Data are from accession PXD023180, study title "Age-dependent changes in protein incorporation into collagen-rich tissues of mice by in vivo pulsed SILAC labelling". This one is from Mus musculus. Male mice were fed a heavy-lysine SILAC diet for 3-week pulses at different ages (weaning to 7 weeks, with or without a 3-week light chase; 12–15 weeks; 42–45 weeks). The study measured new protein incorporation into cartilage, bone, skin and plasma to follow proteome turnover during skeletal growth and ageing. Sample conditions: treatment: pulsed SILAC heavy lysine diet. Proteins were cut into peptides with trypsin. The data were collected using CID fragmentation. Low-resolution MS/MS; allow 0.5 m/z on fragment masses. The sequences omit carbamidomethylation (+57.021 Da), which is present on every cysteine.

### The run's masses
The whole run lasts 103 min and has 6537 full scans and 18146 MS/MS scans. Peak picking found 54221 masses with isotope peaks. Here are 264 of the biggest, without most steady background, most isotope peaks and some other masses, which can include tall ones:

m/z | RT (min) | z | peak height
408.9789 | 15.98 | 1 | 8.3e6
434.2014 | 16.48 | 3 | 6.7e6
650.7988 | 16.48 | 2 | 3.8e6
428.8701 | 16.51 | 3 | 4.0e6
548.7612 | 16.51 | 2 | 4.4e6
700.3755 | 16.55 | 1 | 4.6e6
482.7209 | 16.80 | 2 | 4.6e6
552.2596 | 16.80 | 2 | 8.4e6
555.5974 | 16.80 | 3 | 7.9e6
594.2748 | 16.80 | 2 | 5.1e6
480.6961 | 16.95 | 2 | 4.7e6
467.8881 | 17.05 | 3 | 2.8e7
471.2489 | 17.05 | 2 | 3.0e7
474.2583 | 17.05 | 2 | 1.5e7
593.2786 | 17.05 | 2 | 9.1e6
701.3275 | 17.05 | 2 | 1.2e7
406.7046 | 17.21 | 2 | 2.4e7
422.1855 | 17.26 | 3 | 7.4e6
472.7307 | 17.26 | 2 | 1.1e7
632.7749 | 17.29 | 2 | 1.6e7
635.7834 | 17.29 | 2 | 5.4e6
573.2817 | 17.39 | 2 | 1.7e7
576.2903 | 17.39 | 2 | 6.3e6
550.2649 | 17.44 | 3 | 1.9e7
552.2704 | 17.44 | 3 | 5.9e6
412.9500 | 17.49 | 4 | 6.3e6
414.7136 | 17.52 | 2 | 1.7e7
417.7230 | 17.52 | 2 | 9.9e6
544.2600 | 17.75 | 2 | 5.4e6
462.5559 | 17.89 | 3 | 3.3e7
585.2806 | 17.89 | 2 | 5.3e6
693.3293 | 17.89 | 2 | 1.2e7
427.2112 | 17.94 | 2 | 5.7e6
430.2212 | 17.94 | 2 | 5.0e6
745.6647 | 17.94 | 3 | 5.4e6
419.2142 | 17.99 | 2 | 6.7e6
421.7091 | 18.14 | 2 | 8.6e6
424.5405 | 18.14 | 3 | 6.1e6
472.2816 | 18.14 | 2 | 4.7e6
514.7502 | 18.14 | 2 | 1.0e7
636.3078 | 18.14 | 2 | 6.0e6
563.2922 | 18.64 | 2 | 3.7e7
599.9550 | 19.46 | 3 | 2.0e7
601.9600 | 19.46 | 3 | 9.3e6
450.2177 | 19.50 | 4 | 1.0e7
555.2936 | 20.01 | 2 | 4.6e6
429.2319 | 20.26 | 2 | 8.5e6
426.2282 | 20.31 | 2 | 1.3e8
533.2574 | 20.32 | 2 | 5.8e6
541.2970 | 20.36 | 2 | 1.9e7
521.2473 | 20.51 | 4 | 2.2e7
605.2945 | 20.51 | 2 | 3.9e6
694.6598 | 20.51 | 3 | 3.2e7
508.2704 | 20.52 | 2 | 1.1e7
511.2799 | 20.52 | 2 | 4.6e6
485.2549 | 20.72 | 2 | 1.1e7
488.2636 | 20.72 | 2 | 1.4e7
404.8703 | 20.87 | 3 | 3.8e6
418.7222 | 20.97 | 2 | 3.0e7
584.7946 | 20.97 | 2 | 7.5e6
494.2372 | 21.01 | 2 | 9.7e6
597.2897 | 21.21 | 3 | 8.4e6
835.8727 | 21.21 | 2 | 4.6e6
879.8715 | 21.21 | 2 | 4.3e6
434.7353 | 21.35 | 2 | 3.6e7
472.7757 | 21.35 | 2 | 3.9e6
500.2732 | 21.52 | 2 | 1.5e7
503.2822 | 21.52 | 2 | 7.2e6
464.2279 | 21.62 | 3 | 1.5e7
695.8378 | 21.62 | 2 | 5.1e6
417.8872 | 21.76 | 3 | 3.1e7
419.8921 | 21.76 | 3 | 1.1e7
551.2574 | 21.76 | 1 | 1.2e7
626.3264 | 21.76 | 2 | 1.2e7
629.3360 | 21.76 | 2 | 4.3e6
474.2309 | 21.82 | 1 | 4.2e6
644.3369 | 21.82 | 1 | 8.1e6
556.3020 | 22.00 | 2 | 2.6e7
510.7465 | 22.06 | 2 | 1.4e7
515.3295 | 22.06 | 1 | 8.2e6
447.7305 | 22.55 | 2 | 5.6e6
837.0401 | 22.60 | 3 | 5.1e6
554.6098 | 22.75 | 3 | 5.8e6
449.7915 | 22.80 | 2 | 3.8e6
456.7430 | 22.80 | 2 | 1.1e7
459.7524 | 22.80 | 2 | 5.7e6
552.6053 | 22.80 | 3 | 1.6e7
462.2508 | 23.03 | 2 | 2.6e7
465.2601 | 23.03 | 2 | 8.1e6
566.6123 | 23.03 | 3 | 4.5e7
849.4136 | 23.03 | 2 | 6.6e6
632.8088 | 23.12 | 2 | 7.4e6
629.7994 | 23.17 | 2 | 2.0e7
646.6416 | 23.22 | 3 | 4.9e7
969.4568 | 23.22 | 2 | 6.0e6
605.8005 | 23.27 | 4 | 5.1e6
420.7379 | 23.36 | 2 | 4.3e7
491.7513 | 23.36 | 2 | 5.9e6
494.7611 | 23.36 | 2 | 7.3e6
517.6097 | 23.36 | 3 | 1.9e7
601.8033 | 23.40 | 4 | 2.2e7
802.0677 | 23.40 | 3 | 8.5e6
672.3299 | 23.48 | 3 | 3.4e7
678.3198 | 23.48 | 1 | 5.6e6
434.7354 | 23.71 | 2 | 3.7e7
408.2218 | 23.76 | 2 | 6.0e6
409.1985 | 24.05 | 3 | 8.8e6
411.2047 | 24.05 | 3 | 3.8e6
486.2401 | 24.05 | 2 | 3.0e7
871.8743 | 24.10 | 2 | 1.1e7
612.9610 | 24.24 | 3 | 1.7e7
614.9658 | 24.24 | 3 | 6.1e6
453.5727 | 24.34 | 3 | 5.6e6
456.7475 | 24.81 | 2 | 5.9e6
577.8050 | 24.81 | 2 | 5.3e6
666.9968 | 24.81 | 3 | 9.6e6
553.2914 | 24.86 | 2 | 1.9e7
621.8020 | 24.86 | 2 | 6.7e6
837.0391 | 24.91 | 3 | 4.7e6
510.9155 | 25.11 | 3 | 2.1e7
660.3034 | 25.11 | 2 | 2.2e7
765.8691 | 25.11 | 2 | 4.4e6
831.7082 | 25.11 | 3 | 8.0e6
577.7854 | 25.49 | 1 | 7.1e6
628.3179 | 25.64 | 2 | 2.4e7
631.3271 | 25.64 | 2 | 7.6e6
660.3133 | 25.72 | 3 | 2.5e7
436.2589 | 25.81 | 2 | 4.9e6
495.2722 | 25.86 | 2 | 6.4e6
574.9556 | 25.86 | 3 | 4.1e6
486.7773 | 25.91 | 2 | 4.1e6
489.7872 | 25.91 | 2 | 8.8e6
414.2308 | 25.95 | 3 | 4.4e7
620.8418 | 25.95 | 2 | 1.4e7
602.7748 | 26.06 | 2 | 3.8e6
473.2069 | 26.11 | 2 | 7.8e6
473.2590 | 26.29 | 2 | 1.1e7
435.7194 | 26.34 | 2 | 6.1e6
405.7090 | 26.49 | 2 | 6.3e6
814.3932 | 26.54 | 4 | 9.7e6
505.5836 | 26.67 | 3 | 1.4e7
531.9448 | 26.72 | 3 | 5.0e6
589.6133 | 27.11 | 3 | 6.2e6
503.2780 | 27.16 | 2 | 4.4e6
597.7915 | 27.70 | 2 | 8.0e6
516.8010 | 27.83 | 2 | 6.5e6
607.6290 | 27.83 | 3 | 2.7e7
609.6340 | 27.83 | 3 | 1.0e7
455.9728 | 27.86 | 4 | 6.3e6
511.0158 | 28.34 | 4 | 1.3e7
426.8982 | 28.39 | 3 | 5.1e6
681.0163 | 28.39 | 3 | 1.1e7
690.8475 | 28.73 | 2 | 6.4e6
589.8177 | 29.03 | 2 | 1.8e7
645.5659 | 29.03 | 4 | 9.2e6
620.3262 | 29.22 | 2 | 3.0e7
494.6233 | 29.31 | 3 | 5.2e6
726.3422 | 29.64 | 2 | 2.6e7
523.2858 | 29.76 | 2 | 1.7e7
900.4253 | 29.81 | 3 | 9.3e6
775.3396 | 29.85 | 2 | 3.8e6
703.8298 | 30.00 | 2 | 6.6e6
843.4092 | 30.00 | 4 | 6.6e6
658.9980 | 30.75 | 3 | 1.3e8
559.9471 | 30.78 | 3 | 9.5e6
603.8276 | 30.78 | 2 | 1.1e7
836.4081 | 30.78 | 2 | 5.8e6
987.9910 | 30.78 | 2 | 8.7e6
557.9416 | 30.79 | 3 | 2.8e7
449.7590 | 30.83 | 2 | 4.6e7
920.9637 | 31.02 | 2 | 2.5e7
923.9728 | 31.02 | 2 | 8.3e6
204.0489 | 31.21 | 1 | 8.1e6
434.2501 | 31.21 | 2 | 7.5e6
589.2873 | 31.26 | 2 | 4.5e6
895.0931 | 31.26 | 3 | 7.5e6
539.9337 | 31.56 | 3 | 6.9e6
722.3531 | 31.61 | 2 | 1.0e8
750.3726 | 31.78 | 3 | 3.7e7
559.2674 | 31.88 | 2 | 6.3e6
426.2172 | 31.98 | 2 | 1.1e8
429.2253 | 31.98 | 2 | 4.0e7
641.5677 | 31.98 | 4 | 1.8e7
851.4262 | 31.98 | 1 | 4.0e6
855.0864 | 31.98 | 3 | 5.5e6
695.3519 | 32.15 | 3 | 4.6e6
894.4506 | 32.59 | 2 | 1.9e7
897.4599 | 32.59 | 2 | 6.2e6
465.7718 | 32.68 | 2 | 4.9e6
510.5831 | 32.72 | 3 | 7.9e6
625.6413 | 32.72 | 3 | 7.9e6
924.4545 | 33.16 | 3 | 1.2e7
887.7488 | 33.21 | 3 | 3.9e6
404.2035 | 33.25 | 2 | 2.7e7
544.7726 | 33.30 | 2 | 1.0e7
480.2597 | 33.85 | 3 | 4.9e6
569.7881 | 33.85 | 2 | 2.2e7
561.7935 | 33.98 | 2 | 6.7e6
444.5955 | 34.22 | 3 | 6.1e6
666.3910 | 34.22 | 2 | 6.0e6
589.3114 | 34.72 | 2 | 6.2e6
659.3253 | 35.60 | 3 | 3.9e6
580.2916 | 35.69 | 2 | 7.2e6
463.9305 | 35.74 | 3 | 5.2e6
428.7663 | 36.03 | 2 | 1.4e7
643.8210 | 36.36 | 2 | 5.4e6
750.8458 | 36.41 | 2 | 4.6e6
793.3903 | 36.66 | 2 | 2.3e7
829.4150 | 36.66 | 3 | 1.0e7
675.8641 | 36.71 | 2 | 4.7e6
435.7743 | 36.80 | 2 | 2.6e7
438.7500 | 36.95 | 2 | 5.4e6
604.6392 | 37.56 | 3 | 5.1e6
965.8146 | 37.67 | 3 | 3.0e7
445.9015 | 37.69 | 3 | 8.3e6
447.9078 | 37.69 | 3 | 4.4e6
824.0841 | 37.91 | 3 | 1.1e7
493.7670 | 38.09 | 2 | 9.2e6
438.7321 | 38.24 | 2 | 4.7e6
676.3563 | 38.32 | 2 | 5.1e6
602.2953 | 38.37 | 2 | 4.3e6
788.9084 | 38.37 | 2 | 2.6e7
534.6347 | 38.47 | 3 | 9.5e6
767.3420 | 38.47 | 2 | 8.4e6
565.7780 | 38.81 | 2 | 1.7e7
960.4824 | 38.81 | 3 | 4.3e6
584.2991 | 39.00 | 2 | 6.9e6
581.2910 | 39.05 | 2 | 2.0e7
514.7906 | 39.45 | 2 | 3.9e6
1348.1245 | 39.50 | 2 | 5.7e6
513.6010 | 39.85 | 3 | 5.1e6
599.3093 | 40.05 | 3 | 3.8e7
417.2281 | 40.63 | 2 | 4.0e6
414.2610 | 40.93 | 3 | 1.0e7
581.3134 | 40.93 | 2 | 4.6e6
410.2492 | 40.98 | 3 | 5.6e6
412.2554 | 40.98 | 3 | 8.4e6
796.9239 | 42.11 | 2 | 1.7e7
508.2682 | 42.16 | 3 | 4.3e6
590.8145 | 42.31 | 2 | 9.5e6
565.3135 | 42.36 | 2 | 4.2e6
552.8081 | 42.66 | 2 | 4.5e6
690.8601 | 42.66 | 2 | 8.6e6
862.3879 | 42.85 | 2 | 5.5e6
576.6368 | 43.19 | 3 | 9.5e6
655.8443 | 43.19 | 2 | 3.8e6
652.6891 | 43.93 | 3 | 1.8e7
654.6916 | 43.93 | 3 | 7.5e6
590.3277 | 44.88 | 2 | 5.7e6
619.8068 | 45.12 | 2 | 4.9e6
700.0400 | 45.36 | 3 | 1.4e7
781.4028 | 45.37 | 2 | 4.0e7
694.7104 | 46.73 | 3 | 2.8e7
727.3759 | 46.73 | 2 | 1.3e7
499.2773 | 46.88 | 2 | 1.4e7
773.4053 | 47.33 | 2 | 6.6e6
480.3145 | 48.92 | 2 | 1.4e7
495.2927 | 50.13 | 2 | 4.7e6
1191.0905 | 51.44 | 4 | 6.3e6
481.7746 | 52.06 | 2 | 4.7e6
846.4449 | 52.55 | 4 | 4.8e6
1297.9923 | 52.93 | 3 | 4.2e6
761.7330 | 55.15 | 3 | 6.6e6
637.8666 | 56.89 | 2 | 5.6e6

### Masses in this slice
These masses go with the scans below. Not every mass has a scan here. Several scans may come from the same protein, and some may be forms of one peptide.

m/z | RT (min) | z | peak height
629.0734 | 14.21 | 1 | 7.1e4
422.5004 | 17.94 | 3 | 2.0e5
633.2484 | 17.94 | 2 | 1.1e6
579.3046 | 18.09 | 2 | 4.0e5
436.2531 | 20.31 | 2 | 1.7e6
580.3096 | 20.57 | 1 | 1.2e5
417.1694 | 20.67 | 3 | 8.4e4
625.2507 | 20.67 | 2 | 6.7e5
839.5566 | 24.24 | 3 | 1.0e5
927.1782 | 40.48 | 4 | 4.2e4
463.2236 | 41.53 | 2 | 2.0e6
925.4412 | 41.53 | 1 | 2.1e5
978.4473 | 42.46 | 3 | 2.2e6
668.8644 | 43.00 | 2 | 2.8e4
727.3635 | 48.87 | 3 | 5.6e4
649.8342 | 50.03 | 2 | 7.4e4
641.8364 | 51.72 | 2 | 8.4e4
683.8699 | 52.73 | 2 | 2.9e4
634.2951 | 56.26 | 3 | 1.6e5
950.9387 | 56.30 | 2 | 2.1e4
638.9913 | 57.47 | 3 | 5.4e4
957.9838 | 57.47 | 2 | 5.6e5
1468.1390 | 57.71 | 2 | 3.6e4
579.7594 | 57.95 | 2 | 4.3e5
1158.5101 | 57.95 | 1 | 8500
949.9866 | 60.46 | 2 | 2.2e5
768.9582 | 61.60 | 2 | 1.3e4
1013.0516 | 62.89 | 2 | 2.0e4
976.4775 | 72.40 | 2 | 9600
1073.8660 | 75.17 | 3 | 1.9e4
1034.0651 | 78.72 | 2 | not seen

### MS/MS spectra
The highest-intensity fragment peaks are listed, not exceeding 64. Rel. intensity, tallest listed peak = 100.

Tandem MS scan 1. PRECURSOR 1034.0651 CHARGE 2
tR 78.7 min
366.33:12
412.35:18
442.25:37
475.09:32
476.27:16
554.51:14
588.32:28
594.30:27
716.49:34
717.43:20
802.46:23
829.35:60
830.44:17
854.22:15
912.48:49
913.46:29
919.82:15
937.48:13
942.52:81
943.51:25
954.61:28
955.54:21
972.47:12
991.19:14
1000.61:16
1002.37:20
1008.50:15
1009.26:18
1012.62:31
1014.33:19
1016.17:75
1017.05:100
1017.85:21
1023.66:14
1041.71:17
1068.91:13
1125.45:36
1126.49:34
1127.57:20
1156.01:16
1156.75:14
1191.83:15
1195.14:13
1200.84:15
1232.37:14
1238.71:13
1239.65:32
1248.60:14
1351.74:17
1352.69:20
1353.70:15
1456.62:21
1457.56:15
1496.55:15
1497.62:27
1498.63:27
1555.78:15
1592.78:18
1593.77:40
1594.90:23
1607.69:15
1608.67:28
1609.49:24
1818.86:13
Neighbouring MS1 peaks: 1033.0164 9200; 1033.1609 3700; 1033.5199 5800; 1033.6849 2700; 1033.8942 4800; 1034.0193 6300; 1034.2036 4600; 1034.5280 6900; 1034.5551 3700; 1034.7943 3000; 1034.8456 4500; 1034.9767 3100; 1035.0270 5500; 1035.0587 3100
Top candidate: (+43.01)-ILAATVDNANVLLQIDNAR [90%]
From: Keratin, type I cytoskeletal 14 (Krt14, Q61781) (or a close relative)
Peak labels: 475.09 = y4; 588.32 = y5; 716.49 = y6; 829.35 = y7; 942.52 = y8; 1041.71 = y9; 412.35 = b4; 912.48 = b9; 1125.45 = b11; 1238.71 = b12; 1351.74 = b13; 1592.78 = b15; 1023.66 = y9-18; 594.30 = b6-18; 1008.50 = b10-18; 717.43 = y6 13C; 830.44 = y7 13C; 913.46 = b9 13C; 943.51 = y8 13C

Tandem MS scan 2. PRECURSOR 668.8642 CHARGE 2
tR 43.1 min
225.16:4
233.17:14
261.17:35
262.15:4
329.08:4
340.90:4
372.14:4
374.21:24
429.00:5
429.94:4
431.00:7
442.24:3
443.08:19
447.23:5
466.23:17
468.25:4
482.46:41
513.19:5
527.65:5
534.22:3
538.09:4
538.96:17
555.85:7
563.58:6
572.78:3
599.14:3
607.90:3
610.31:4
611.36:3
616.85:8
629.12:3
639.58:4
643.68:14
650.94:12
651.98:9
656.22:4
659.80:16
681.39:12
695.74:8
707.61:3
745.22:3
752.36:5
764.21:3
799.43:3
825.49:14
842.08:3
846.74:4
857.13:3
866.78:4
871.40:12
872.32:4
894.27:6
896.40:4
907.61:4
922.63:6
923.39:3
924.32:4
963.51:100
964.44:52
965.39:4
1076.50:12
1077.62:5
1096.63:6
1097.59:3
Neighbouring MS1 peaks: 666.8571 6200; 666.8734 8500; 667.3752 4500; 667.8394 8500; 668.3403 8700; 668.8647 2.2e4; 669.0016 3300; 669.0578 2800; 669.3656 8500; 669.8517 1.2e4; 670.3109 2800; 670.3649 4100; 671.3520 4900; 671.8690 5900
Top candidate: FLIPNASQPESK(+6.02) [99%]
From: 14-3-3 protein zeta/delta (Ywhaz, P63101)
Peak labels: 466.23 = y4; 681.39 = y6; 752.36 = y7; 963.51 = y9; 482.46 = y9^2; 1076.50 = y10; 538.96 = y10^2; 261.17 = b2; 374.21 = b3; 871.40 = b8; 233.17 = a2; 659.80 = precursor-18^2; 872.32 = b8 13C; 964.44 = y9 13C; 1077.62 = y10 13C

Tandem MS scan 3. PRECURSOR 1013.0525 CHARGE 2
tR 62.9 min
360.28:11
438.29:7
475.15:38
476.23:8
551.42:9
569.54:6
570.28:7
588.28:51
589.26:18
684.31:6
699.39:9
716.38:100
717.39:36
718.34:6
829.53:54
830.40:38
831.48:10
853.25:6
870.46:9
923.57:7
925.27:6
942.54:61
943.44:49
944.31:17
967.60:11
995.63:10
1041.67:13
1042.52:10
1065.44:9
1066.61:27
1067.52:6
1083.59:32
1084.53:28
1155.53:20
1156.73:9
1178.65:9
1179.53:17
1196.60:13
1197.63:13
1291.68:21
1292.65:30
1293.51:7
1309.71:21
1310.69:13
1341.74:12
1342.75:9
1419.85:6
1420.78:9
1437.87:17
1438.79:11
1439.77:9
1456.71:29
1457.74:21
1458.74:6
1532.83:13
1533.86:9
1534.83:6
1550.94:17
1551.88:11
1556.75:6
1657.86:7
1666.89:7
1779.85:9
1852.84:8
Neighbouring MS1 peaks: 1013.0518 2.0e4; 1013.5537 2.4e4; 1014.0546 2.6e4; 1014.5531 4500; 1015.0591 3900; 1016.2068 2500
Against scan 1, this peptide measures about 42.03 Da lighter. The peaks in common include scan 1's y4, y5, y6, y7, y8 and y9. Shifted by that mass: scan 1's b9 to 870.46, b11 to 1083.59, b12 to 1196.60, b13 to 1309.71, b15 to 1550.94.
Top candidate: ILAATVDN(+0.98)ANVLLQIDNAR [95%]
From: Keratin, type I cytoskeletal 14 (Krt14, Q61781) (or a close relative)
Peak labels: 360.28 = y3; 475.15 = y4; 588.28 = y5; 716.38 = y6; 829.53 = y7; 942.54 = y8; 1041.67 = y9; 1155.53 = y10; 1341.74 = y12; 1456.71 = y13; 684.31 = b7; 870.46 = b9; 1083.59 = b11; 1196.60 = b12; 1309.71 = b13; 1437.87 = b14; 1550.94 = b15; 1779.85 = b17; 570.28 = y5-18; 699.39 = y6-17; 551.42 = b6-18; 1066.61 = b11-17; 1178.65 = b12-18; 1291.68 = b13-18; 1292.65 = b13-17; 1419.85 = b14-18; 1420.78 = b14-17; 1532.83 = b15-18; 476.23 = y4 13C; 589.26 = y5 13C; 717.39 = y6 13C; 1042.52 = y9 13C; 1067.52 = b11-17 13C; 1084.53 = b11 13C; 1293.51 = b13-17 13C; 1310.69 = b13 13C; 1342.75 = y12 13C; 1438.79 = b14 13C; 1457.74 = y13 13C; 1551.88 = b15 13C

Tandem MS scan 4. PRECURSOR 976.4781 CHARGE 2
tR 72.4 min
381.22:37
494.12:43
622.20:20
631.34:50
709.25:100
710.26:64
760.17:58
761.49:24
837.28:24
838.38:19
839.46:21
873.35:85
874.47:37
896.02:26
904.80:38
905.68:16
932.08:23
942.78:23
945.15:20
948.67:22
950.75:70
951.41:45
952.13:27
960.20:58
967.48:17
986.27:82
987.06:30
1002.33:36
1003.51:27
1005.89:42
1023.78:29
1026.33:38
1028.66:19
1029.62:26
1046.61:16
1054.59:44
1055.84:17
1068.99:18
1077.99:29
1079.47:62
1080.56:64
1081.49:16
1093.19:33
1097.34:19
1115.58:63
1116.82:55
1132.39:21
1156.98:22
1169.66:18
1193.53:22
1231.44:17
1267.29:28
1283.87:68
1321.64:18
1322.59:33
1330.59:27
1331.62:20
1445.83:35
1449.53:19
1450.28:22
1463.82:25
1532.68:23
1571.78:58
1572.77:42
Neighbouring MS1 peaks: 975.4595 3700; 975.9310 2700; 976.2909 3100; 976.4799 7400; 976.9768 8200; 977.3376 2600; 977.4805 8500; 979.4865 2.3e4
Top candidate: (+43.01)-TMQNLEIELQSQLSM(+15.99)K [90%]
From: Keratin, type I cytoskeletal 14 (Krt14, Q61781) (or a close relative)
Peak labels: 381.22 = y3; 494.12 = y4; 622.20 = y5; 709.25 = y6; 837.28 = y7; 1079.47 = y9; 1321.64 = y11; 904.80 = y15^2; 631.34 = b5; 760.17 = b6; 873.35 = b7; 1002.33 = b8; 1115.58 = b9; 1330.59 = b11; 1571.78 = b13; 1097.34 = b9-18; 967.48 = precursor-18^2; 874.47 = b7 13C; 1003.51 = b8 13C; 1331.62 = b11 13C; 1572.77 = b13 13C

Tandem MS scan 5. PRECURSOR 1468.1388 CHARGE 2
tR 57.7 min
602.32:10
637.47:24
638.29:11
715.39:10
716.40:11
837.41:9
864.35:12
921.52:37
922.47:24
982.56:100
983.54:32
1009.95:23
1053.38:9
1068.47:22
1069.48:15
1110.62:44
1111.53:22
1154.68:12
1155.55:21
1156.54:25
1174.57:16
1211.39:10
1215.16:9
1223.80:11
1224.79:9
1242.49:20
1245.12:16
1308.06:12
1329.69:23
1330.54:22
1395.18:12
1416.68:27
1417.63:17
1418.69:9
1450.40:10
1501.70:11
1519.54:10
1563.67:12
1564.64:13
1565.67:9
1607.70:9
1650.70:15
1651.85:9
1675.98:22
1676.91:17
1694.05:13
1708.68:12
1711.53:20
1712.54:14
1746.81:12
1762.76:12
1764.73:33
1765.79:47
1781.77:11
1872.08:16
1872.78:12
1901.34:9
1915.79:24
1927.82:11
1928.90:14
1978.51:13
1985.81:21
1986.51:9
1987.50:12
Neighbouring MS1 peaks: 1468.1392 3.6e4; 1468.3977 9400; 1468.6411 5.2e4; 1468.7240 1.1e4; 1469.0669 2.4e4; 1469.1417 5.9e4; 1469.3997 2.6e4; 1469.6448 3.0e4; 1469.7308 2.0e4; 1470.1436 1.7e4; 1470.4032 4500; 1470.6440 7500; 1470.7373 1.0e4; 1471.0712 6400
Top candidate: FSSGGACGIGGGYGGSFSSSSFGGGLGSGFGGR [90%]
From: Keratin, type I cytoskeletal 14 (Krt14, Q61781) (or a close relative)
Peak labels: 637.47 = y7; 864.35 = y10; 921.52 = y11; 1068.47 = y12; 1155.55 = y13; 1242.49 = y14; 1329.69 = y15; 1416.68 = y16; 1563.67 = y17; 1650.70 = y18; 1764.73 = y20; 1927.82 = y21; 1215.16 = y27^2; 837.41 = b9; 1519.54 = b17; 1746.81 = y20-18; 1501.70 = b17-18; 1762.76 = b20-18; 638.29 = y7 13C; 922.47 = y11 13C; 1069.48 = y12 13C; 1330.54 = y15 13C; 1417.63 = y16 13C; 1564.64 = y17 13C; 1651.85 = y18 13C; 1928.90 = y21 13C

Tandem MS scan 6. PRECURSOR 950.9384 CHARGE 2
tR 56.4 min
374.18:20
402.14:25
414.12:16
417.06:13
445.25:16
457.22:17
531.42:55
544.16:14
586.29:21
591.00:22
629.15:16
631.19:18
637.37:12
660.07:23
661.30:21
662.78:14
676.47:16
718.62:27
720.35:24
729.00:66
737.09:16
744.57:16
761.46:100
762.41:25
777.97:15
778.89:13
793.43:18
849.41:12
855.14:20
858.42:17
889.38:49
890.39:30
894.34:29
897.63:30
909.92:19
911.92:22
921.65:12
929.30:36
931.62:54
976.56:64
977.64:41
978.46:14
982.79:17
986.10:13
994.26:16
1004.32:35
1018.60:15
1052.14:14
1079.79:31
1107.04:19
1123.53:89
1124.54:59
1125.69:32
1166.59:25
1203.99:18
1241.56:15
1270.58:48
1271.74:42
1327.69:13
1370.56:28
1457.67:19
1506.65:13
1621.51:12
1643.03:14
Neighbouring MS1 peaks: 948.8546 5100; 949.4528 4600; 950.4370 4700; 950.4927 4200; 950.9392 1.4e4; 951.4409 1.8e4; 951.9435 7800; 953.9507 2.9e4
Top candidate: DAEEWFFSKTEELNR [99%]
From: Keratin, type I cytoskeletal 14 (Krt14, Q61781) (or a close relative)
Peak labels: 402.14 = y3; 531.42 = y4; 660.07 = y5; 761.46 = y6; 889.38 = y7; 976.56 = y8; 1123.53 = y9; 1270.58 = y10; 729.00 = y11^2; 793.43 = y12^2; 631.19 = b5; 1241.56 = b10; 1370.56 = b11; 994.26 = b8-18; 417.06 = a4; 445.25 = b4 or y7^2; 762.41 = y6 13C; 890.39 = y7 13C; 977.64 = y8 13C; 1124.54 = y9 13C; 1271.74 = y10 13C

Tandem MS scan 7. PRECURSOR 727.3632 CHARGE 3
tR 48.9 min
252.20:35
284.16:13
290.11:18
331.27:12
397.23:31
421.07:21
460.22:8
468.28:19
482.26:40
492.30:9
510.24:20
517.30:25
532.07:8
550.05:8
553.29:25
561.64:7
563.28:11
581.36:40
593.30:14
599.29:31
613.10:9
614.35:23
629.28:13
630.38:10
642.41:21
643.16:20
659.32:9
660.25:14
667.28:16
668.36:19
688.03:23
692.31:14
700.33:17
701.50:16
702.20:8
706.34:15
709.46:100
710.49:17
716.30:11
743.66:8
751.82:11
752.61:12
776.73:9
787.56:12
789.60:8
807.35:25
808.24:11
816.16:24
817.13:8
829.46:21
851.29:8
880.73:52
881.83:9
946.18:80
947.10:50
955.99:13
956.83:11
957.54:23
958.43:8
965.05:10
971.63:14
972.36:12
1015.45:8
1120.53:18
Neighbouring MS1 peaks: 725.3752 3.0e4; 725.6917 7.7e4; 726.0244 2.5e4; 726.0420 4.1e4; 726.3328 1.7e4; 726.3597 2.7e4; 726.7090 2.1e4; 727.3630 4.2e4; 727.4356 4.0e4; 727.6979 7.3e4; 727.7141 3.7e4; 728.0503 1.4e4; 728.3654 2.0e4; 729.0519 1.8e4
Top candidate: CEMEQQNQEYK(+6.02)ILLDVK(+6.02) [99%]
From: Keratin, type I cytoskeletal 14 (Krt14, Q61781) (or a close relative)
Peak labels: 252.20 = y2; 593.30 = y5; 706.34 = y6; 688.03 = y11^2; 751.82 = y12^2; 816.16 = y13^2; 880.73 = y14^2; 946.18 = y15^2; 290.11 = b2; 550.05 = b4; 965.05 = b15^2; 532.07 = b4-18; 660.25 = b5-18

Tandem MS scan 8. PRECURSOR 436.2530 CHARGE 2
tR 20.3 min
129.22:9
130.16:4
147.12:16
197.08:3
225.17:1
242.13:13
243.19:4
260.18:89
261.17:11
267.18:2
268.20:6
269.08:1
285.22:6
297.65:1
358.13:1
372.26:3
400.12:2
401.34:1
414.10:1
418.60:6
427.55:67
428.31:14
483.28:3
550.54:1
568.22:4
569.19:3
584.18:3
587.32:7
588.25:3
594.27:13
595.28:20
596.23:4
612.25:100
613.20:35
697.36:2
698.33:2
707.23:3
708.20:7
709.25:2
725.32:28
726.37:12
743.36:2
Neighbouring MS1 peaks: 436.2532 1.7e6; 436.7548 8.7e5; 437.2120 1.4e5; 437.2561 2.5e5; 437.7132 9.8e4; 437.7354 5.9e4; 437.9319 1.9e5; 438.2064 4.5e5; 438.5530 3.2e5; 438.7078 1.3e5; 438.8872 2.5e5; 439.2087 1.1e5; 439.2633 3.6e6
Top candidate: QRPTEIK [98%]
From: Keratin, type I cytoskeletal 14 (Krt14, Q61781) (or a close relative)
Peak labels: 147.12 = y1; 260.18 = y2; 587.32 = y5; 285.22 = b2; 483.28 = b4; 612.25 = b5; 725.32 = b6; 129.22 = y1-18; 267.18 = b2-18; 268.20 = b2-17; 594.27 = b5-18; 595.28 = b5-17; 242.13 = y2-18 or b4^2; 427.55 = precursor-18^2; 588.25 = y5 13C; 596.23 = b5-17 13C; 613.20 = b5 13C

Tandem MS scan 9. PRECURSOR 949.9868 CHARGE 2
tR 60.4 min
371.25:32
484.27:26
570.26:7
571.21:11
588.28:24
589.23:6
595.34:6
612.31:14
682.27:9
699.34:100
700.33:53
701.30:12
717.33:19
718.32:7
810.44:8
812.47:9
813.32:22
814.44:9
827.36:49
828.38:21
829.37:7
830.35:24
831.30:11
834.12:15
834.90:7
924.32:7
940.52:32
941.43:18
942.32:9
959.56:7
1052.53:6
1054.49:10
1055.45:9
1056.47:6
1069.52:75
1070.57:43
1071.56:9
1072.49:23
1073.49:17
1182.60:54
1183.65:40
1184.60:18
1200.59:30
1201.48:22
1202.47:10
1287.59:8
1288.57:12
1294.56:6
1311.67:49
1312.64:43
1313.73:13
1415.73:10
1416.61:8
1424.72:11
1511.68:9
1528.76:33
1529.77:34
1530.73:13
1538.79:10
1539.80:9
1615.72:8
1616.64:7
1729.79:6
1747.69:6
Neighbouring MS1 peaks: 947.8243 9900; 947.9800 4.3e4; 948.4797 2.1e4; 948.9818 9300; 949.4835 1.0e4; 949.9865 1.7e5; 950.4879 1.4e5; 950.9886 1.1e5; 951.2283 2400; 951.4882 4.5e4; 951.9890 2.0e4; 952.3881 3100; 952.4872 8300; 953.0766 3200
Top candidate: TMQNLEIELQSQLSMK(+6.02) [99%]
From: Keratin, type I cytoskeletal 14 (Krt14, Q61781) (or a close relative)
Peak labels: 371.25 = y3; 484.27 = y4; 612.31 = y5; 699.34 = y6; 827.36 = y7; 940.52 = y8; 1069.52 = y9; 1182.60 = y10; 1311.67 = y11; 1424.72 = y12; 1538.79 = y13; 834.12 = y14^2; 588.28 = b5; 717.33 = b6; 830.35 = b7; 959.56 = b8; 1072.49 = b9; 1200.59 = b10; 1287.59 = b11; 1415.73 = b12; 1528.76 = b13; 1615.72 = b14; 595.34 = y5-17; 682.27 = y6-17; 810.44 = y7-17; 1052.53 = y9-17; 1294.56 = y11-17; 570.26 = b5-18; 571.21 = b5-17; 812.47 = b7-18; 813.32 = b7-17; 1054.49 = b9-18; 1511.68 = b13-17; 1729.79 = b15-17; 589.23 = b5 13C; 700.33 = y6 13C; 718.32 = b6 13C; 814.44 = b7-17 13C; 828.38 = y7 13C; 831.30 = b7 13C; 1070.57 = y9 13C; 1073.49 = b9 13C; 1183.65 = y10 13C; 1201.48 = b10 13C; 1312.64 = y11 13C; 1416.61 = b12 13C; 1529.77 = b13 13C; 1539.80 = y13 13C; 1616.64 = b14 13C

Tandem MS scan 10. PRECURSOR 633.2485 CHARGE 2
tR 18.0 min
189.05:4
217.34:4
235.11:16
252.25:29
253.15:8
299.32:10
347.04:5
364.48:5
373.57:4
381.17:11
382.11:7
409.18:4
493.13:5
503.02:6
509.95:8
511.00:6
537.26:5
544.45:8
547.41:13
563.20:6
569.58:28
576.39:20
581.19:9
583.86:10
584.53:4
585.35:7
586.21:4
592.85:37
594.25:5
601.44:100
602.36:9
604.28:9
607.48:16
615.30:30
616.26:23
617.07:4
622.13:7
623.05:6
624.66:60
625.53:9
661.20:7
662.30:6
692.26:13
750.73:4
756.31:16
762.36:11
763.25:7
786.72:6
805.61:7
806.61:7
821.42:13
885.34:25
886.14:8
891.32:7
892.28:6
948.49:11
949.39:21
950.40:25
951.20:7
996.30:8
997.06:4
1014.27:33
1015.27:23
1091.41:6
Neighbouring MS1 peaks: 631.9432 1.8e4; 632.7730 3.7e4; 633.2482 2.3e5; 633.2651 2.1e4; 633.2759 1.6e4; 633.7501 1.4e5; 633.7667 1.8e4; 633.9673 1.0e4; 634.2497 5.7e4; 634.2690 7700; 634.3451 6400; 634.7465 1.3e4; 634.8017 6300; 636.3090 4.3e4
Top candidate: NHEEEM(+15.99)ASM(+15.99)R [99%]
From: Keratin, type I cytoskeletal 14 (Krt14, Q61781) (or a close relative)
Peak labels: 409.18 = y3; 756.31 = y6; 885.34 = y7; 1014.27 = y8; 576.39 = y9^2; 252.25 = b2; 381.17 = b3; 1091.41 = b9; 996.30 = y8-18; 235.11 = b2-17; 493.13 = b4-17; 622.13 = b5-17; 624.66 = precursor-18^2; 1015.27 = y8 13C

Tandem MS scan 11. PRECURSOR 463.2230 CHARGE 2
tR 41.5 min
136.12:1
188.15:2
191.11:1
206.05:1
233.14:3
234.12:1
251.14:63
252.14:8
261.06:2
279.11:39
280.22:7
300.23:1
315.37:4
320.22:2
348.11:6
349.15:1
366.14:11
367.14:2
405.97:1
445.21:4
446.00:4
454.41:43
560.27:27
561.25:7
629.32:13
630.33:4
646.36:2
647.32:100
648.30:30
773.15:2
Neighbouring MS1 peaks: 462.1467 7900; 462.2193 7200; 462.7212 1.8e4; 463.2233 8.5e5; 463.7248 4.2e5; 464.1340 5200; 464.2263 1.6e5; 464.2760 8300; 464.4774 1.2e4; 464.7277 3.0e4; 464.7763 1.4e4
Top candidate: DYSPYFK(+6.02) [99%]
From: Keratin, type I cytoskeletal 14 (Krt14, Q61781) (or a close relative)
Peak labels: 560.27 = y4; 647.32 = y5; 279.11 = b2; 366.14 = b3; 629.32 = y5-18; 315.37 = y5-18^2; 261.06 = b2-18; 348.11 = b3-18; 251.14 = a2; 454.41 = precursor-18^2; 367.14 = b3 13C; 561.25 = y4 13C; 648.30 = y5 13C

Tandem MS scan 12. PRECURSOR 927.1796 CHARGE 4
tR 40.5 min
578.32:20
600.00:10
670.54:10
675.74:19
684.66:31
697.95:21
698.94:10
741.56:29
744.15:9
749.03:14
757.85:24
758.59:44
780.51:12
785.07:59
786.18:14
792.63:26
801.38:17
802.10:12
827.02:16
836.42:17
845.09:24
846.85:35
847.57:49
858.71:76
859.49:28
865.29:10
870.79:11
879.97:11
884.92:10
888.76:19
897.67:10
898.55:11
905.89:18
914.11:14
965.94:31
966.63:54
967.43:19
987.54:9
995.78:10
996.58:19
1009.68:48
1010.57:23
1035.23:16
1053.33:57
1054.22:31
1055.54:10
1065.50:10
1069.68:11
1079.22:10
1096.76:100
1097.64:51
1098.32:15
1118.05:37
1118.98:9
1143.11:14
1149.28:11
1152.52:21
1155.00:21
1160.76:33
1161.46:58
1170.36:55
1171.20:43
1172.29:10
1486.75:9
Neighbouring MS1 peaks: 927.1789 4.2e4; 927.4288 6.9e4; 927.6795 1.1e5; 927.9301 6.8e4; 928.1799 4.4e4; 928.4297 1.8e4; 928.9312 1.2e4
Top candidate: LLEGEDAHLSSSQFSSSSQFSSGSQSSRDVTSTNR [99%]
From: Keratin, type I cytoskeletal 14 (Krt14, Q61781) (or a close relative)
Peak labels: 578.32 = y5; 697.95 = y13^2; 741.56 = y14^2; 785.07 = y15^2; 858.71 = y16^2; 965.94 = y18^2; 1009.68 = y19^2; 1053.33 = y20^2; 1096.76 = y21^2; 1170.36 = y22^2; 780.51 = y22^3; 1160.76 = y33^3; 865.29 = b8; 1065.50 = b10; 1152.52 = b11; 684.66 = b13^2; 757.85 = b14^2; 801.38 = b15^2; 845.09 = b16^2; 888.76 = b17^2; 1069.68 = b20^2; 1486.75 = a14

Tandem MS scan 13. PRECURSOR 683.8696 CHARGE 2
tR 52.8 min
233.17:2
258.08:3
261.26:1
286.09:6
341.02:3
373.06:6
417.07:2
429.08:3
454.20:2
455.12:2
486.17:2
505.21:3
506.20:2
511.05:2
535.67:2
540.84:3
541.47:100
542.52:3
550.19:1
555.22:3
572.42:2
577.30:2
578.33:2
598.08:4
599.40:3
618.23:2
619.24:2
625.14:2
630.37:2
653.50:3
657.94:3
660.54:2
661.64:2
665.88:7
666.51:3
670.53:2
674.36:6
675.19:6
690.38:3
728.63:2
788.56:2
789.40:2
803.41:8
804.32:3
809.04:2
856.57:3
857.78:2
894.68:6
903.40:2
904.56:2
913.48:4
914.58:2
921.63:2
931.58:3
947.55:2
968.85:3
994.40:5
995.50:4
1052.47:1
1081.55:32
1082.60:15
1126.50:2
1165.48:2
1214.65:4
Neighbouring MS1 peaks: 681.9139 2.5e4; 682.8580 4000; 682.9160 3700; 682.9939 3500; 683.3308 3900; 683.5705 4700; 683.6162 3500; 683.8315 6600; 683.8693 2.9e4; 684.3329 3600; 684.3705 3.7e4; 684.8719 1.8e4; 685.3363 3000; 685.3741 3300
Top candidate: DGLPAGQELLGYK(+6.02) [99%]
From: Desmocollin-1 (Dsc1, P55849)
Peak labels: 373.06 = y3; 486.17 = y4; 599.40 = y5; 856.57 = y7; 913.48 = y8; 1081.55 = y10; 541.47 = y10^2; 286.09 = b3; 454.20 = b5; 994.40 = b10; 1214.65 = b12; 258.08 = a3; 914.58 = y8 13C; 1082.60 = y10 13C

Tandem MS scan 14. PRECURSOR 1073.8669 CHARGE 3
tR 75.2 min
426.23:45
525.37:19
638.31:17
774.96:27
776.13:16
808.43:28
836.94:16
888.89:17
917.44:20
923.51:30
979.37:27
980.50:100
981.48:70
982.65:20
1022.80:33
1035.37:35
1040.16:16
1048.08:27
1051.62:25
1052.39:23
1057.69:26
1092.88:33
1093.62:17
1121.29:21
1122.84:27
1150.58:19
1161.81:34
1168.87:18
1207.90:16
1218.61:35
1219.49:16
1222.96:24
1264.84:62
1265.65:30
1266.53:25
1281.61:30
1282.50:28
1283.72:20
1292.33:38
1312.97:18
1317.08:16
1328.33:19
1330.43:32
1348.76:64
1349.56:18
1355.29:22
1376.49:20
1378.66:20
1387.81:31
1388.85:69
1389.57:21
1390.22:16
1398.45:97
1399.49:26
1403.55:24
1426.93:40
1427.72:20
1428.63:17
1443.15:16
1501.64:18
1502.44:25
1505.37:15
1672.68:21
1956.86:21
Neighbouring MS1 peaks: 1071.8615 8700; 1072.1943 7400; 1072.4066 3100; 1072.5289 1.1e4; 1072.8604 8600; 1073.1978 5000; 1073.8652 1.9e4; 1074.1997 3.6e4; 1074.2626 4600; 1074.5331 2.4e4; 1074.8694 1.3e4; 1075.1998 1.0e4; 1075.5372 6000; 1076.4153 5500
Top candidate: FDGFGGGFGGGLGGGFGGGLGGGLGGGIGDGLLVGSEK(+6.02) [90%]
From: Keratin, type I cytoskeletal 14 (Krt14, Q61781) (or a close relative)
Peak labels: 426.23 = y4; 525.37 = y5; 808.43 = y8; 923.51 = y9; 980.50 = y10; 1093.62 = y11; 1150.58 = y12; 1264.84 = y14; 774.96 = y18^2; 888.89 = y21^2; 917.44 = y22^2; 1218.61 = y30^2; 1348.76 = y33^2; 1501.64 = b18; 1035.37 = b26^2; 1388.85 = b34-18^2; 638.31 = b7 or y6; 981.48 = y10 13C; 1265.65 = y14 13C

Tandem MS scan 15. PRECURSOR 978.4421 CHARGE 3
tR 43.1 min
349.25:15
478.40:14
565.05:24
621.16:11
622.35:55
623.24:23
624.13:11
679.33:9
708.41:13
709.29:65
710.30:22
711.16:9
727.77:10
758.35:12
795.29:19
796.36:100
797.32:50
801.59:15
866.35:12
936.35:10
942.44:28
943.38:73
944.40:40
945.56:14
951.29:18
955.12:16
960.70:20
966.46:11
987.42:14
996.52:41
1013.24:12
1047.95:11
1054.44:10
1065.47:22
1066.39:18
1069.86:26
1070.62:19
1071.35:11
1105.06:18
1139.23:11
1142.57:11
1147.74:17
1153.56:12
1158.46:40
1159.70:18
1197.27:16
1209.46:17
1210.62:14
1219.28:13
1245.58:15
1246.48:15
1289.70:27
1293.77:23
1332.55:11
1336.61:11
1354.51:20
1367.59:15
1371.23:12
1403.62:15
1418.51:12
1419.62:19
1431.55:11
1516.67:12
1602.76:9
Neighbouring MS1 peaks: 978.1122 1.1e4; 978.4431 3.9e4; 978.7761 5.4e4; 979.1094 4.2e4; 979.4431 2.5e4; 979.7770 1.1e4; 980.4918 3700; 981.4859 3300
Relative to scan 12, the neutral mass is about 772.38 Da lighter. Recurring here: that scan's b10, b14^2 and b15^2.
Top candidate: LLEGEDAHLSSSQFSSSSQFSSGSQ(+0.98)SSR [95%]
From: Keratin, type I cytoskeletal 14 (Krt14, Q61781) (or a close relative)
Peak labels: 349.25 = y3; 622.35 = y6; 709.29 = y7; 796.36 = y8; 943.38 = y9; 1071.35 = y10; 1158.46 = y11; 1245.58 = y12; 1332.55 = y13; 1419.62 = y14; 1139.23 = y22^2; 1289.70 = y25^2; 1354.51 = y26^2; 1065.47 = b10; 1367.59 = b13; 758.35 = b14^2; 801.59 = b15^2; 1336.61 = b26^2; 1054.44 = y10-17; 1147.74 = b22-18^2; 1371.23 = b27-18^2; 623.24 = y6 13C; 797.32 = y8 13C; 944.40 = y9 13C; 1066.39 = b10 13C

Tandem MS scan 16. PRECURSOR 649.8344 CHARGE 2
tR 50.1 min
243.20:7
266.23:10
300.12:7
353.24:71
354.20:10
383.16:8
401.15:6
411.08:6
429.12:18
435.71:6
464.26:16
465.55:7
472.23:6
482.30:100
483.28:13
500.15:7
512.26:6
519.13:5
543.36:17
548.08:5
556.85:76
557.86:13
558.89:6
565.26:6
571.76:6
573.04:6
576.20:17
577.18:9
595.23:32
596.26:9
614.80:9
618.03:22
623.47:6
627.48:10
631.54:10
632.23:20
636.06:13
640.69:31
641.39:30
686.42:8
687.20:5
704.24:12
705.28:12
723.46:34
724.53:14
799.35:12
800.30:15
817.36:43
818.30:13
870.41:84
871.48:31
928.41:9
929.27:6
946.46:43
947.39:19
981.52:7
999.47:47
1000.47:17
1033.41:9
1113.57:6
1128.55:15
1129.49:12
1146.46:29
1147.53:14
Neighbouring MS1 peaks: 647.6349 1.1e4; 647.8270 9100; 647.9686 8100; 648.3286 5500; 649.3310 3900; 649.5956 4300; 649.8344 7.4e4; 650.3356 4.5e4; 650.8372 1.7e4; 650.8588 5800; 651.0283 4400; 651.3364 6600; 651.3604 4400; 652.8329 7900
Top candidate: ADLEM(+15.99)QIESLK(+6.02) [99%]
From: Keratin, type I cytoskeletal 14 (Krt14, Q61781) (or a close relative)
Peak labels: 266.23 = y2; 353.24 = y3; 482.30 = y4; 595.23 = y5; 723.46 = y6; 870.41 = y7; 435.71 = y7^2; 999.47 = y8; 500.15 = y8^2; 556.85 = y9^2; 614.80 = y10^2; 300.12 = b3; 429.12 = b4; 576.20 = b5; 704.24 = b6; 817.36 = b7; 946.46 = b8; 1033.41 = b9; 1146.46 = b10; 464.26 = y4-18; 981.52 = y8-18; 411.08 = b4-18; 799.35 = b7-18; 800.30 = b7-17; 928.41 = b8-18; 1128.55 = b10-18; 401.15 = a4; 640.69 = precursor-18^2; 354.20 = y3 13C; 483.28 = y4 13C; 596.26 = y5 13C; 724.53 = y6 13C; 818.30 = b7 13C; 871.48 = y7 13C; 947.39 = b8 13C; 1000.47 = y8 13C; 1147.53 = b10 13C

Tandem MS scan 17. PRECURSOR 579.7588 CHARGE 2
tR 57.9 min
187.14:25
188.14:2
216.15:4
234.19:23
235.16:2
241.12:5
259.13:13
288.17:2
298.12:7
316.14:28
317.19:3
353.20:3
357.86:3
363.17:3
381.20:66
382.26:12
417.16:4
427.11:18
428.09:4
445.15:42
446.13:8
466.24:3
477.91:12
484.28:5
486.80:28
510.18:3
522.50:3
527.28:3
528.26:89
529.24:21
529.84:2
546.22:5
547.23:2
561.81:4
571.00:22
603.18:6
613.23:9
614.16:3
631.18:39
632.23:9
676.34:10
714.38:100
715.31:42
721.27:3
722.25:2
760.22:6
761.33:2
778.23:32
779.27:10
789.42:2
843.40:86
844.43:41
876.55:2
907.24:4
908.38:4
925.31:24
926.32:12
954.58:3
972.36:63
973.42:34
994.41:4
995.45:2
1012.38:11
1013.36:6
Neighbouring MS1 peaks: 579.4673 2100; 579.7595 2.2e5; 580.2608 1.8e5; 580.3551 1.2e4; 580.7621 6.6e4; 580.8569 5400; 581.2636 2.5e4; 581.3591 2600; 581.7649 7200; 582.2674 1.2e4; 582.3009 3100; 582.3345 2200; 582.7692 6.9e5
Against scan 6, the neutral mass is about 742.36 Da lighter. Shared peaks include that scan's b5. Shifted by that mass, divided by the ion's charge: scan 6's y8 to 234.19 (y2 here), y9 to 381.20 (y3 here), y10 to 528.26 (y4 here), y11^2 to 357.86 (y5^2 here).
Top candidate: DAEEWFFSK [99%]
From: Keratin, type I cytoskeletal 14 (Krt14, Q61781) (or a close relative)
Peak labels: 234.19 = y2; 381.20 = y3; 528.26 = y4; 714.38 = y5; 357.86 = y5^2; 843.40 = y6; 972.36 = y7; 486.80 = y7^2; 187.14 = b2; 316.14 = b3; 445.15 = b4; 631.18 = b5; 778.23 = b6; 925.31 = b7; 1012.38 = b8; 216.15 = y2-18; 363.17 = y3-18; 510.18 = y4-18; 477.91 = y7-18^2; 298.12 = b3-18; 427.11 = b4-18; 613.23 = b5-18; 760.22 = b6-18; 994.41 = b8-18; 288.17 = a3; 417.16 = a4; 571.00 = precursor-18^2; 382.26 = y3 13C; 428.09 = b4-18 13C; 446.13 = b4 13C; 529.24 = y4 13C; 614.16 = b5-18 13C; 632.23 = b5 13C; 715.31 = y5 13C; 761.33 = b6-18 13C; 779.27 = b6 13C; 844.43 = y6 13C; 926.32 = b7 13C; 973.42 = y7 13C; 995.45 = b8-18 13C; 1013.36 = b8 13C

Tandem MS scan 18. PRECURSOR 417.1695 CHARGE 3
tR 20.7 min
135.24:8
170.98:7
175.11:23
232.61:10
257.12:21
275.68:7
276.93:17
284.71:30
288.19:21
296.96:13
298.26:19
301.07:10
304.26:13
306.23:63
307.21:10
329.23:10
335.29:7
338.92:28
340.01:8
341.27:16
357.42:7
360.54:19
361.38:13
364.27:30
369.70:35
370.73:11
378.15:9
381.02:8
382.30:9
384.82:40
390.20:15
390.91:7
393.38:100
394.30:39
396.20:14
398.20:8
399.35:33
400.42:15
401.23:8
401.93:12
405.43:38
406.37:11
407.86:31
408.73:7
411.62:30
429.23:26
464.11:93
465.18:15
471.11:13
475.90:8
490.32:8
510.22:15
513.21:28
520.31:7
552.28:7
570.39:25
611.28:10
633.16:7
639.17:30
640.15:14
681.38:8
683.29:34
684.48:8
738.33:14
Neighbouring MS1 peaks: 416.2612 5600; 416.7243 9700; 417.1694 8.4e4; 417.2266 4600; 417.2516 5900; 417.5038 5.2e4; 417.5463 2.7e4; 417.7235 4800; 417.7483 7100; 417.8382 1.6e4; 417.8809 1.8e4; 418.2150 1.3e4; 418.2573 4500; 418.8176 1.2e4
Top candidate: NHEEEM(+15.99)ASMR [99%]
From: Keratin, type I cytoskeletal 14 (Krt14, Q61781) (or a close relative)
Peak labels: 175.11 = y1; 393.38 = y3; 464.11 = y4; 611.28 = y5; 381.02 = b3; 510.22 = b4; 639.17 = b5; 429.23 = b7^2; 288.19 = y2-18; 384.82 = b6-18^2; 306.23 = y2 or y5^2; 465.18 = y4 13C; 640.15 = b5 13C

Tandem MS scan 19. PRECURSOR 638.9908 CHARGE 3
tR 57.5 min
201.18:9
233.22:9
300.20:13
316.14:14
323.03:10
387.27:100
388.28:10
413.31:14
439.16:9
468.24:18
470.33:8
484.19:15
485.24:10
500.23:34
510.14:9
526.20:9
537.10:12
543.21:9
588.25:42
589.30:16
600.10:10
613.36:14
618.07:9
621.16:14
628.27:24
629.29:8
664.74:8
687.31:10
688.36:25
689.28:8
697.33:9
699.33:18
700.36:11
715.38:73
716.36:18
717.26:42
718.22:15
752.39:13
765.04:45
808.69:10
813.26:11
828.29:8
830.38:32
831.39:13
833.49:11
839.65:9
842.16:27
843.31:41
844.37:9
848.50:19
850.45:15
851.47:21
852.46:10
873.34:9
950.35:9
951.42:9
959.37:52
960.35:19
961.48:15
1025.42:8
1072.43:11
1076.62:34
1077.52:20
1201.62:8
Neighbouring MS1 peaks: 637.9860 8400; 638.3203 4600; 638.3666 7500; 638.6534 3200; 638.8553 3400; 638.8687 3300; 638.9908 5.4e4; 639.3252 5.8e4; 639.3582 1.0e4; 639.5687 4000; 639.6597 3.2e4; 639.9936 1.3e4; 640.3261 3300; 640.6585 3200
Compared with scan 9, this peptide measures about 15.99 Da heavier. Shared peaks include that scan's b5, b6, b7, b8 and b9. Moved by the same mass: scan 9's y3 to 387.27, y4 to 500.23, y5 to 628.27, y6 to 715.38, y7 to 843.31.
Top candidate: TMQNLEIELQSQLSM(+15.99)K(+6.02) [99%]
From: Keratin, type I cytoskeletal 14 (Krt14, Q61781) (or a close relative)
Peak labels: 300.20 = y2; 387.27 = y3; 500.23 = y4; 628.27 = y5; 715.38 = y6; 843.31 = y7; 543.21 = y9^2; 600.10 = y10^2; 842.16 = y14^2; 588.25 = b5; 717.26 = b6; 830.38 = b7; 959.37 = b8; 1072.43 = b9; 765.04 = b13^2; 808.69 = b14^2; 697.33 = y6-18; 699.33 = b12-18^2 or b6-18; 388.28 = y3 13C; 589.30 = b5 13C; 629.29 = y5 13C; 716.36 = y6 13C; 718.22 = b6 13C; 831.39 = b7 13C; 844.37 = y7 13C; 960.35 = b8 13C

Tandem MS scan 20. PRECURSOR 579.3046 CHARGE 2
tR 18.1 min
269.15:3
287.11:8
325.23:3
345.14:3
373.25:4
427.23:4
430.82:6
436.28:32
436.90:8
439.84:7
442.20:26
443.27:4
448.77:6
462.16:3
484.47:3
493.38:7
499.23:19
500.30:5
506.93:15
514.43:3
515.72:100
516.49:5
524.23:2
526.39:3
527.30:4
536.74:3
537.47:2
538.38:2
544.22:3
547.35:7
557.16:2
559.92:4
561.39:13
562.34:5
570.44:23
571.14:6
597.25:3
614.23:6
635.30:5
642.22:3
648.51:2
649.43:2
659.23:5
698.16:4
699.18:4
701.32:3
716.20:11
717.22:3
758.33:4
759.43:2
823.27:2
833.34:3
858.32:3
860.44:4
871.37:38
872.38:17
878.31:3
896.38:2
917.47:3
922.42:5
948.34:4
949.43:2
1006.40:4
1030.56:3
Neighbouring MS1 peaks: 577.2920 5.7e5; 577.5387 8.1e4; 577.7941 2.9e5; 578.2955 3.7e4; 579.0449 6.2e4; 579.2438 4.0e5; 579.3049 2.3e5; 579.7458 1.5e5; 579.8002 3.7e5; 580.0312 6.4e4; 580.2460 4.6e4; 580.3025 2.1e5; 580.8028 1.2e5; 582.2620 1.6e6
Top candidate: TK(+6.02)VM(+15.99)DVHDGK(+6.02) [70%]
From: Keratin, type I cytoskeletal 14 (Krt14, Q61781) (or a close relative), if the peptide is right
Peak labels: 325.23 = y3; 462.16 = y4; 561.39 = y5; 922.42 = y8; 597.25 = b5; 833.34 = b7; 948.34 = b8; 570.44 = precursor-18^2; 562.34 = y5 13C; 949.43 = b8 13C

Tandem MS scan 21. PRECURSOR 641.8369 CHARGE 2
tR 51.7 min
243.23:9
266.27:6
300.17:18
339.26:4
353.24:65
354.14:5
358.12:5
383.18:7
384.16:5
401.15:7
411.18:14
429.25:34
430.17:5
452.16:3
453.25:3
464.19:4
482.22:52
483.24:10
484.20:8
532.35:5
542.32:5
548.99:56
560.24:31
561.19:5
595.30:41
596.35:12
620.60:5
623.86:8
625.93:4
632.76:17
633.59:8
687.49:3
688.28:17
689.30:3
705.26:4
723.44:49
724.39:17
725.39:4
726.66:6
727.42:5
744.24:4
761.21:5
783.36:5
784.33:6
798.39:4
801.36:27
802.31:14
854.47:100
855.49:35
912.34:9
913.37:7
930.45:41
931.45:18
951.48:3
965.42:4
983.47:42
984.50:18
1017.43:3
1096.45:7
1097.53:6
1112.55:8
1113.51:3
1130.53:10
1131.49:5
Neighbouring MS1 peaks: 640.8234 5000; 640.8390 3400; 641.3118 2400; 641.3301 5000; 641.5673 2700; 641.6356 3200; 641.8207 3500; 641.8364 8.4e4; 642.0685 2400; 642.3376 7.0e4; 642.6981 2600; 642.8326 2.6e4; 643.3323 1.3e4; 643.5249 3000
Compared with scan 16, this peptide measures about 15.99 Da lighter. Shared peaks include scan 16's b3, b4, y2, y3, y4, y5 and y6. Moved by the same mass: scan 16's b5 to 560.24, b6 to 688.28, b7 to 801.36, b8 to 930.45, b9 to 1017.43.
Top candidate: ADLEMQIESLK(+6.02) [99%]
From: Keratin, type I cytoskeletal 14 (Krt14, Q61781) (or a close relative)
Peak labels: 266.27 = y2; 353.24 = y3; 482.22 = y4; 595.30 = y5; 723.44 = y6; 854.47 = y7; 983.47 = y8; 548.99 = y9^2; 300.17 = b3; 429.25 = b4; 560.24 = b5; 688.28 = b6; 801.36 = b7; 930.45 = b8; 1017.43 = b9; 1130.53 = b10; 464.19 = y4-18; 965.42 = y8-18; 411.18 = b4-18; 542.32 = b5-18; 783.36 = b7-18; 784.33 = b7-17; 912.34 = b8-18; 1112.55 = b10-18; 401.15 = a4; 632.76 = precursor-18^2; 354.14 = y3 13C; 430.17 = b4 13C; 483.24 = y4 13C; 561.19 = b5 13C; 596.35 = y5 13C; 689.30 = b6 13C; 724.39 = y6 13C; 802.31 = b7 13C; 855.49 = y7 13C; 931.45 = b8 13C; 984.50 = y8 13C; 1131.49 = b10 13C

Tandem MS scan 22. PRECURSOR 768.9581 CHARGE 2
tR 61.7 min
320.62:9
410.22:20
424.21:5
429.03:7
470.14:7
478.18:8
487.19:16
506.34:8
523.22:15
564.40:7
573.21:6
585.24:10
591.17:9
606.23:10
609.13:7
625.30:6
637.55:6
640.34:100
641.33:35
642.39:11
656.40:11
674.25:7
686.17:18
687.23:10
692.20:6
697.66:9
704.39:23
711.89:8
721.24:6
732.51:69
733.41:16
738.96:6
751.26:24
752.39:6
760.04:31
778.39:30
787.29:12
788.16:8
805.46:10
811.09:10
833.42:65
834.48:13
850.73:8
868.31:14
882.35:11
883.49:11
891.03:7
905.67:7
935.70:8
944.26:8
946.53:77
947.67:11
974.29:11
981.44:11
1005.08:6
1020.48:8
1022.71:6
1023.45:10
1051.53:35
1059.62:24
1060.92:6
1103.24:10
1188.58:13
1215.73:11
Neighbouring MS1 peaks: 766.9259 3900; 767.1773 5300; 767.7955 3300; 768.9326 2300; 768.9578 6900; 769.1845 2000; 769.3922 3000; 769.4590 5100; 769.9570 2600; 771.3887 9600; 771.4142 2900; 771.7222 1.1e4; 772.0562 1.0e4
Top candidate: YSVQLLTPANLLAK(+6.02) [90%]
From: RuvB-like 1 (Ruvbl1, P60122)
Peak labels: 564.40 = y5; 732.51 = y7; 833.42 = y8; 946.53 = y9; 1059.62 = y10; 478.18 = b4; 591.17 = b5; 704.39 = b6; 805.46 = b7; 573.21 = b5-18; 787.29 = b7-18; 760.04 = precursor-18^2; 733.41 = y7 13C; 834.48 = y8 13C; 947.67 = y9 13C

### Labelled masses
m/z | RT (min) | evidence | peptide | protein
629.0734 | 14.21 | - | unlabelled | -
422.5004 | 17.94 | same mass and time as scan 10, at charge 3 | NHEEEM(+15.99)ASM(+15.99)R | Krt14 (or a close relative)
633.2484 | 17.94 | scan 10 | NHEEEM(+15.99)ASM(+15.99)R | Krt14 (or a close relative)
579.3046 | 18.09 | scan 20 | TK(+6.02)VM(+15.99)DVHDGK(+6.02) (uncertain) | Krt14 (or a close relative), if the peptide is right
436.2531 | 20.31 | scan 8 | QRPTEIK | Krt14 (or a close relative)
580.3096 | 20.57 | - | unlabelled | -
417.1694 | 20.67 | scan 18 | NHEEEM(+15.99)ASMR | Krt14 (or a close relative)
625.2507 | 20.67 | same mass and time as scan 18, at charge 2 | NHEEEM(+15.99)ASMR | Krt14 (or a close relative)
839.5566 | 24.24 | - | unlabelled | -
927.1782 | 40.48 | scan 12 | LLEGEDAHLSSSQFSSSSQFSSGSQSSRDVTSTNR | Krt14 (or a close relative)
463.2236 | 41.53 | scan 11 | DYSPYFK(+6.02) | Krt14 (or a close relative)
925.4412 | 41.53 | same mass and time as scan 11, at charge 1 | DYSPYFK(+6.02) | Krt14 (or a close relative)
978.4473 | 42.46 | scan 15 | LLEGEDAHLSSSQFSSSSQFSSGSQ(+0.98)SSR | Krt14 (or a close relative)
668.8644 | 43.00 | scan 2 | FLIPNASQPESK(+6.02) | Ywhaz
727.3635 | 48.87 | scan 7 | CEMEQQNQEYK(+6.02)ILLDVK(+6.02) | Krt14 (or a close relative)
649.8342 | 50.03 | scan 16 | ADLEM(+15.99)QIESLK(+6.02) | Krt14 (or a close relative)
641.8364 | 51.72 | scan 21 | ADLEMQIESLK(+6.02) | Krt14 (or a close relative)
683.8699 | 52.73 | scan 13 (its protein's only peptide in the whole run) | DGLPAGQELLGYK(+6.02) | Dsc1 (rests on one peptide)
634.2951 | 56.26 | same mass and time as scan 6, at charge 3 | DAEEWFFSKTEELNR | Krt14 (or a close relative)
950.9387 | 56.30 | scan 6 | DAEEWFFSKTEELNR | Krt14 (or a close relative)
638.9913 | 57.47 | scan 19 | TMQNLEIELQSQLSM(+15.99)K(+6.02) | Krt14 (or a close relative)
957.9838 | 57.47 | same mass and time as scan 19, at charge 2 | TMQNLEIELQSQLSM(+15.99)K(+6.02) | Krt14 (or a close relative)
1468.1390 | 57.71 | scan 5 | FSSGGACGIGGGYGGSFSSSSFGGGLGSGFGGR | Krt14 (or a close relative)
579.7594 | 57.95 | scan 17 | DAEEWFFSK | Krt14 (or a close relative)
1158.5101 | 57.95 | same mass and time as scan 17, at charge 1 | DAEEWFFSK | Krt14 (or a close relative)
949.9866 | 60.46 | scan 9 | TMQNLEIELQSQLSMK(+6.02) | Krt14 (or a close relative)
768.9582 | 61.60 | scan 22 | YSVQLLTPANLLAK(+6.02) | Ruvbl1
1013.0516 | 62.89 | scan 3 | ILAATVDN(+0.98)ANVLLQIDNAR | Krt14 (or a close relative)
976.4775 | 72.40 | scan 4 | (+43.01)-TMQNLEIELQSQLSM(+15.99)K | Krt14 (or a close relative)
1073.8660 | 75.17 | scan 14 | FDGFGGGFGGGLGGGFGGGLGGGLGGGIGDGLLVGSEK(+6.02) | Krt14 (or a close relative)
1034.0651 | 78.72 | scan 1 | (+43.01)-ILAATVDNANVLLQIDNAR | Krt14 (or a close relative)

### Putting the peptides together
- Scans 1, 3, 4, 5, 6, 7, 8, 9, 10, 11, 12, 14, 15, 16, 17, 18, 19 and 21: 13 peptides of Keratin, type I cytoskeletal 14 (Krt14, Q61781). These scans cover residues 52-122, 160-173, 182-200, 239-249, 258-267, 307-321, 343-358, 395-411 and 424-458 of its 484 residues. 4 of the peptides could also come from a close relative. Scan 20 may belong here too.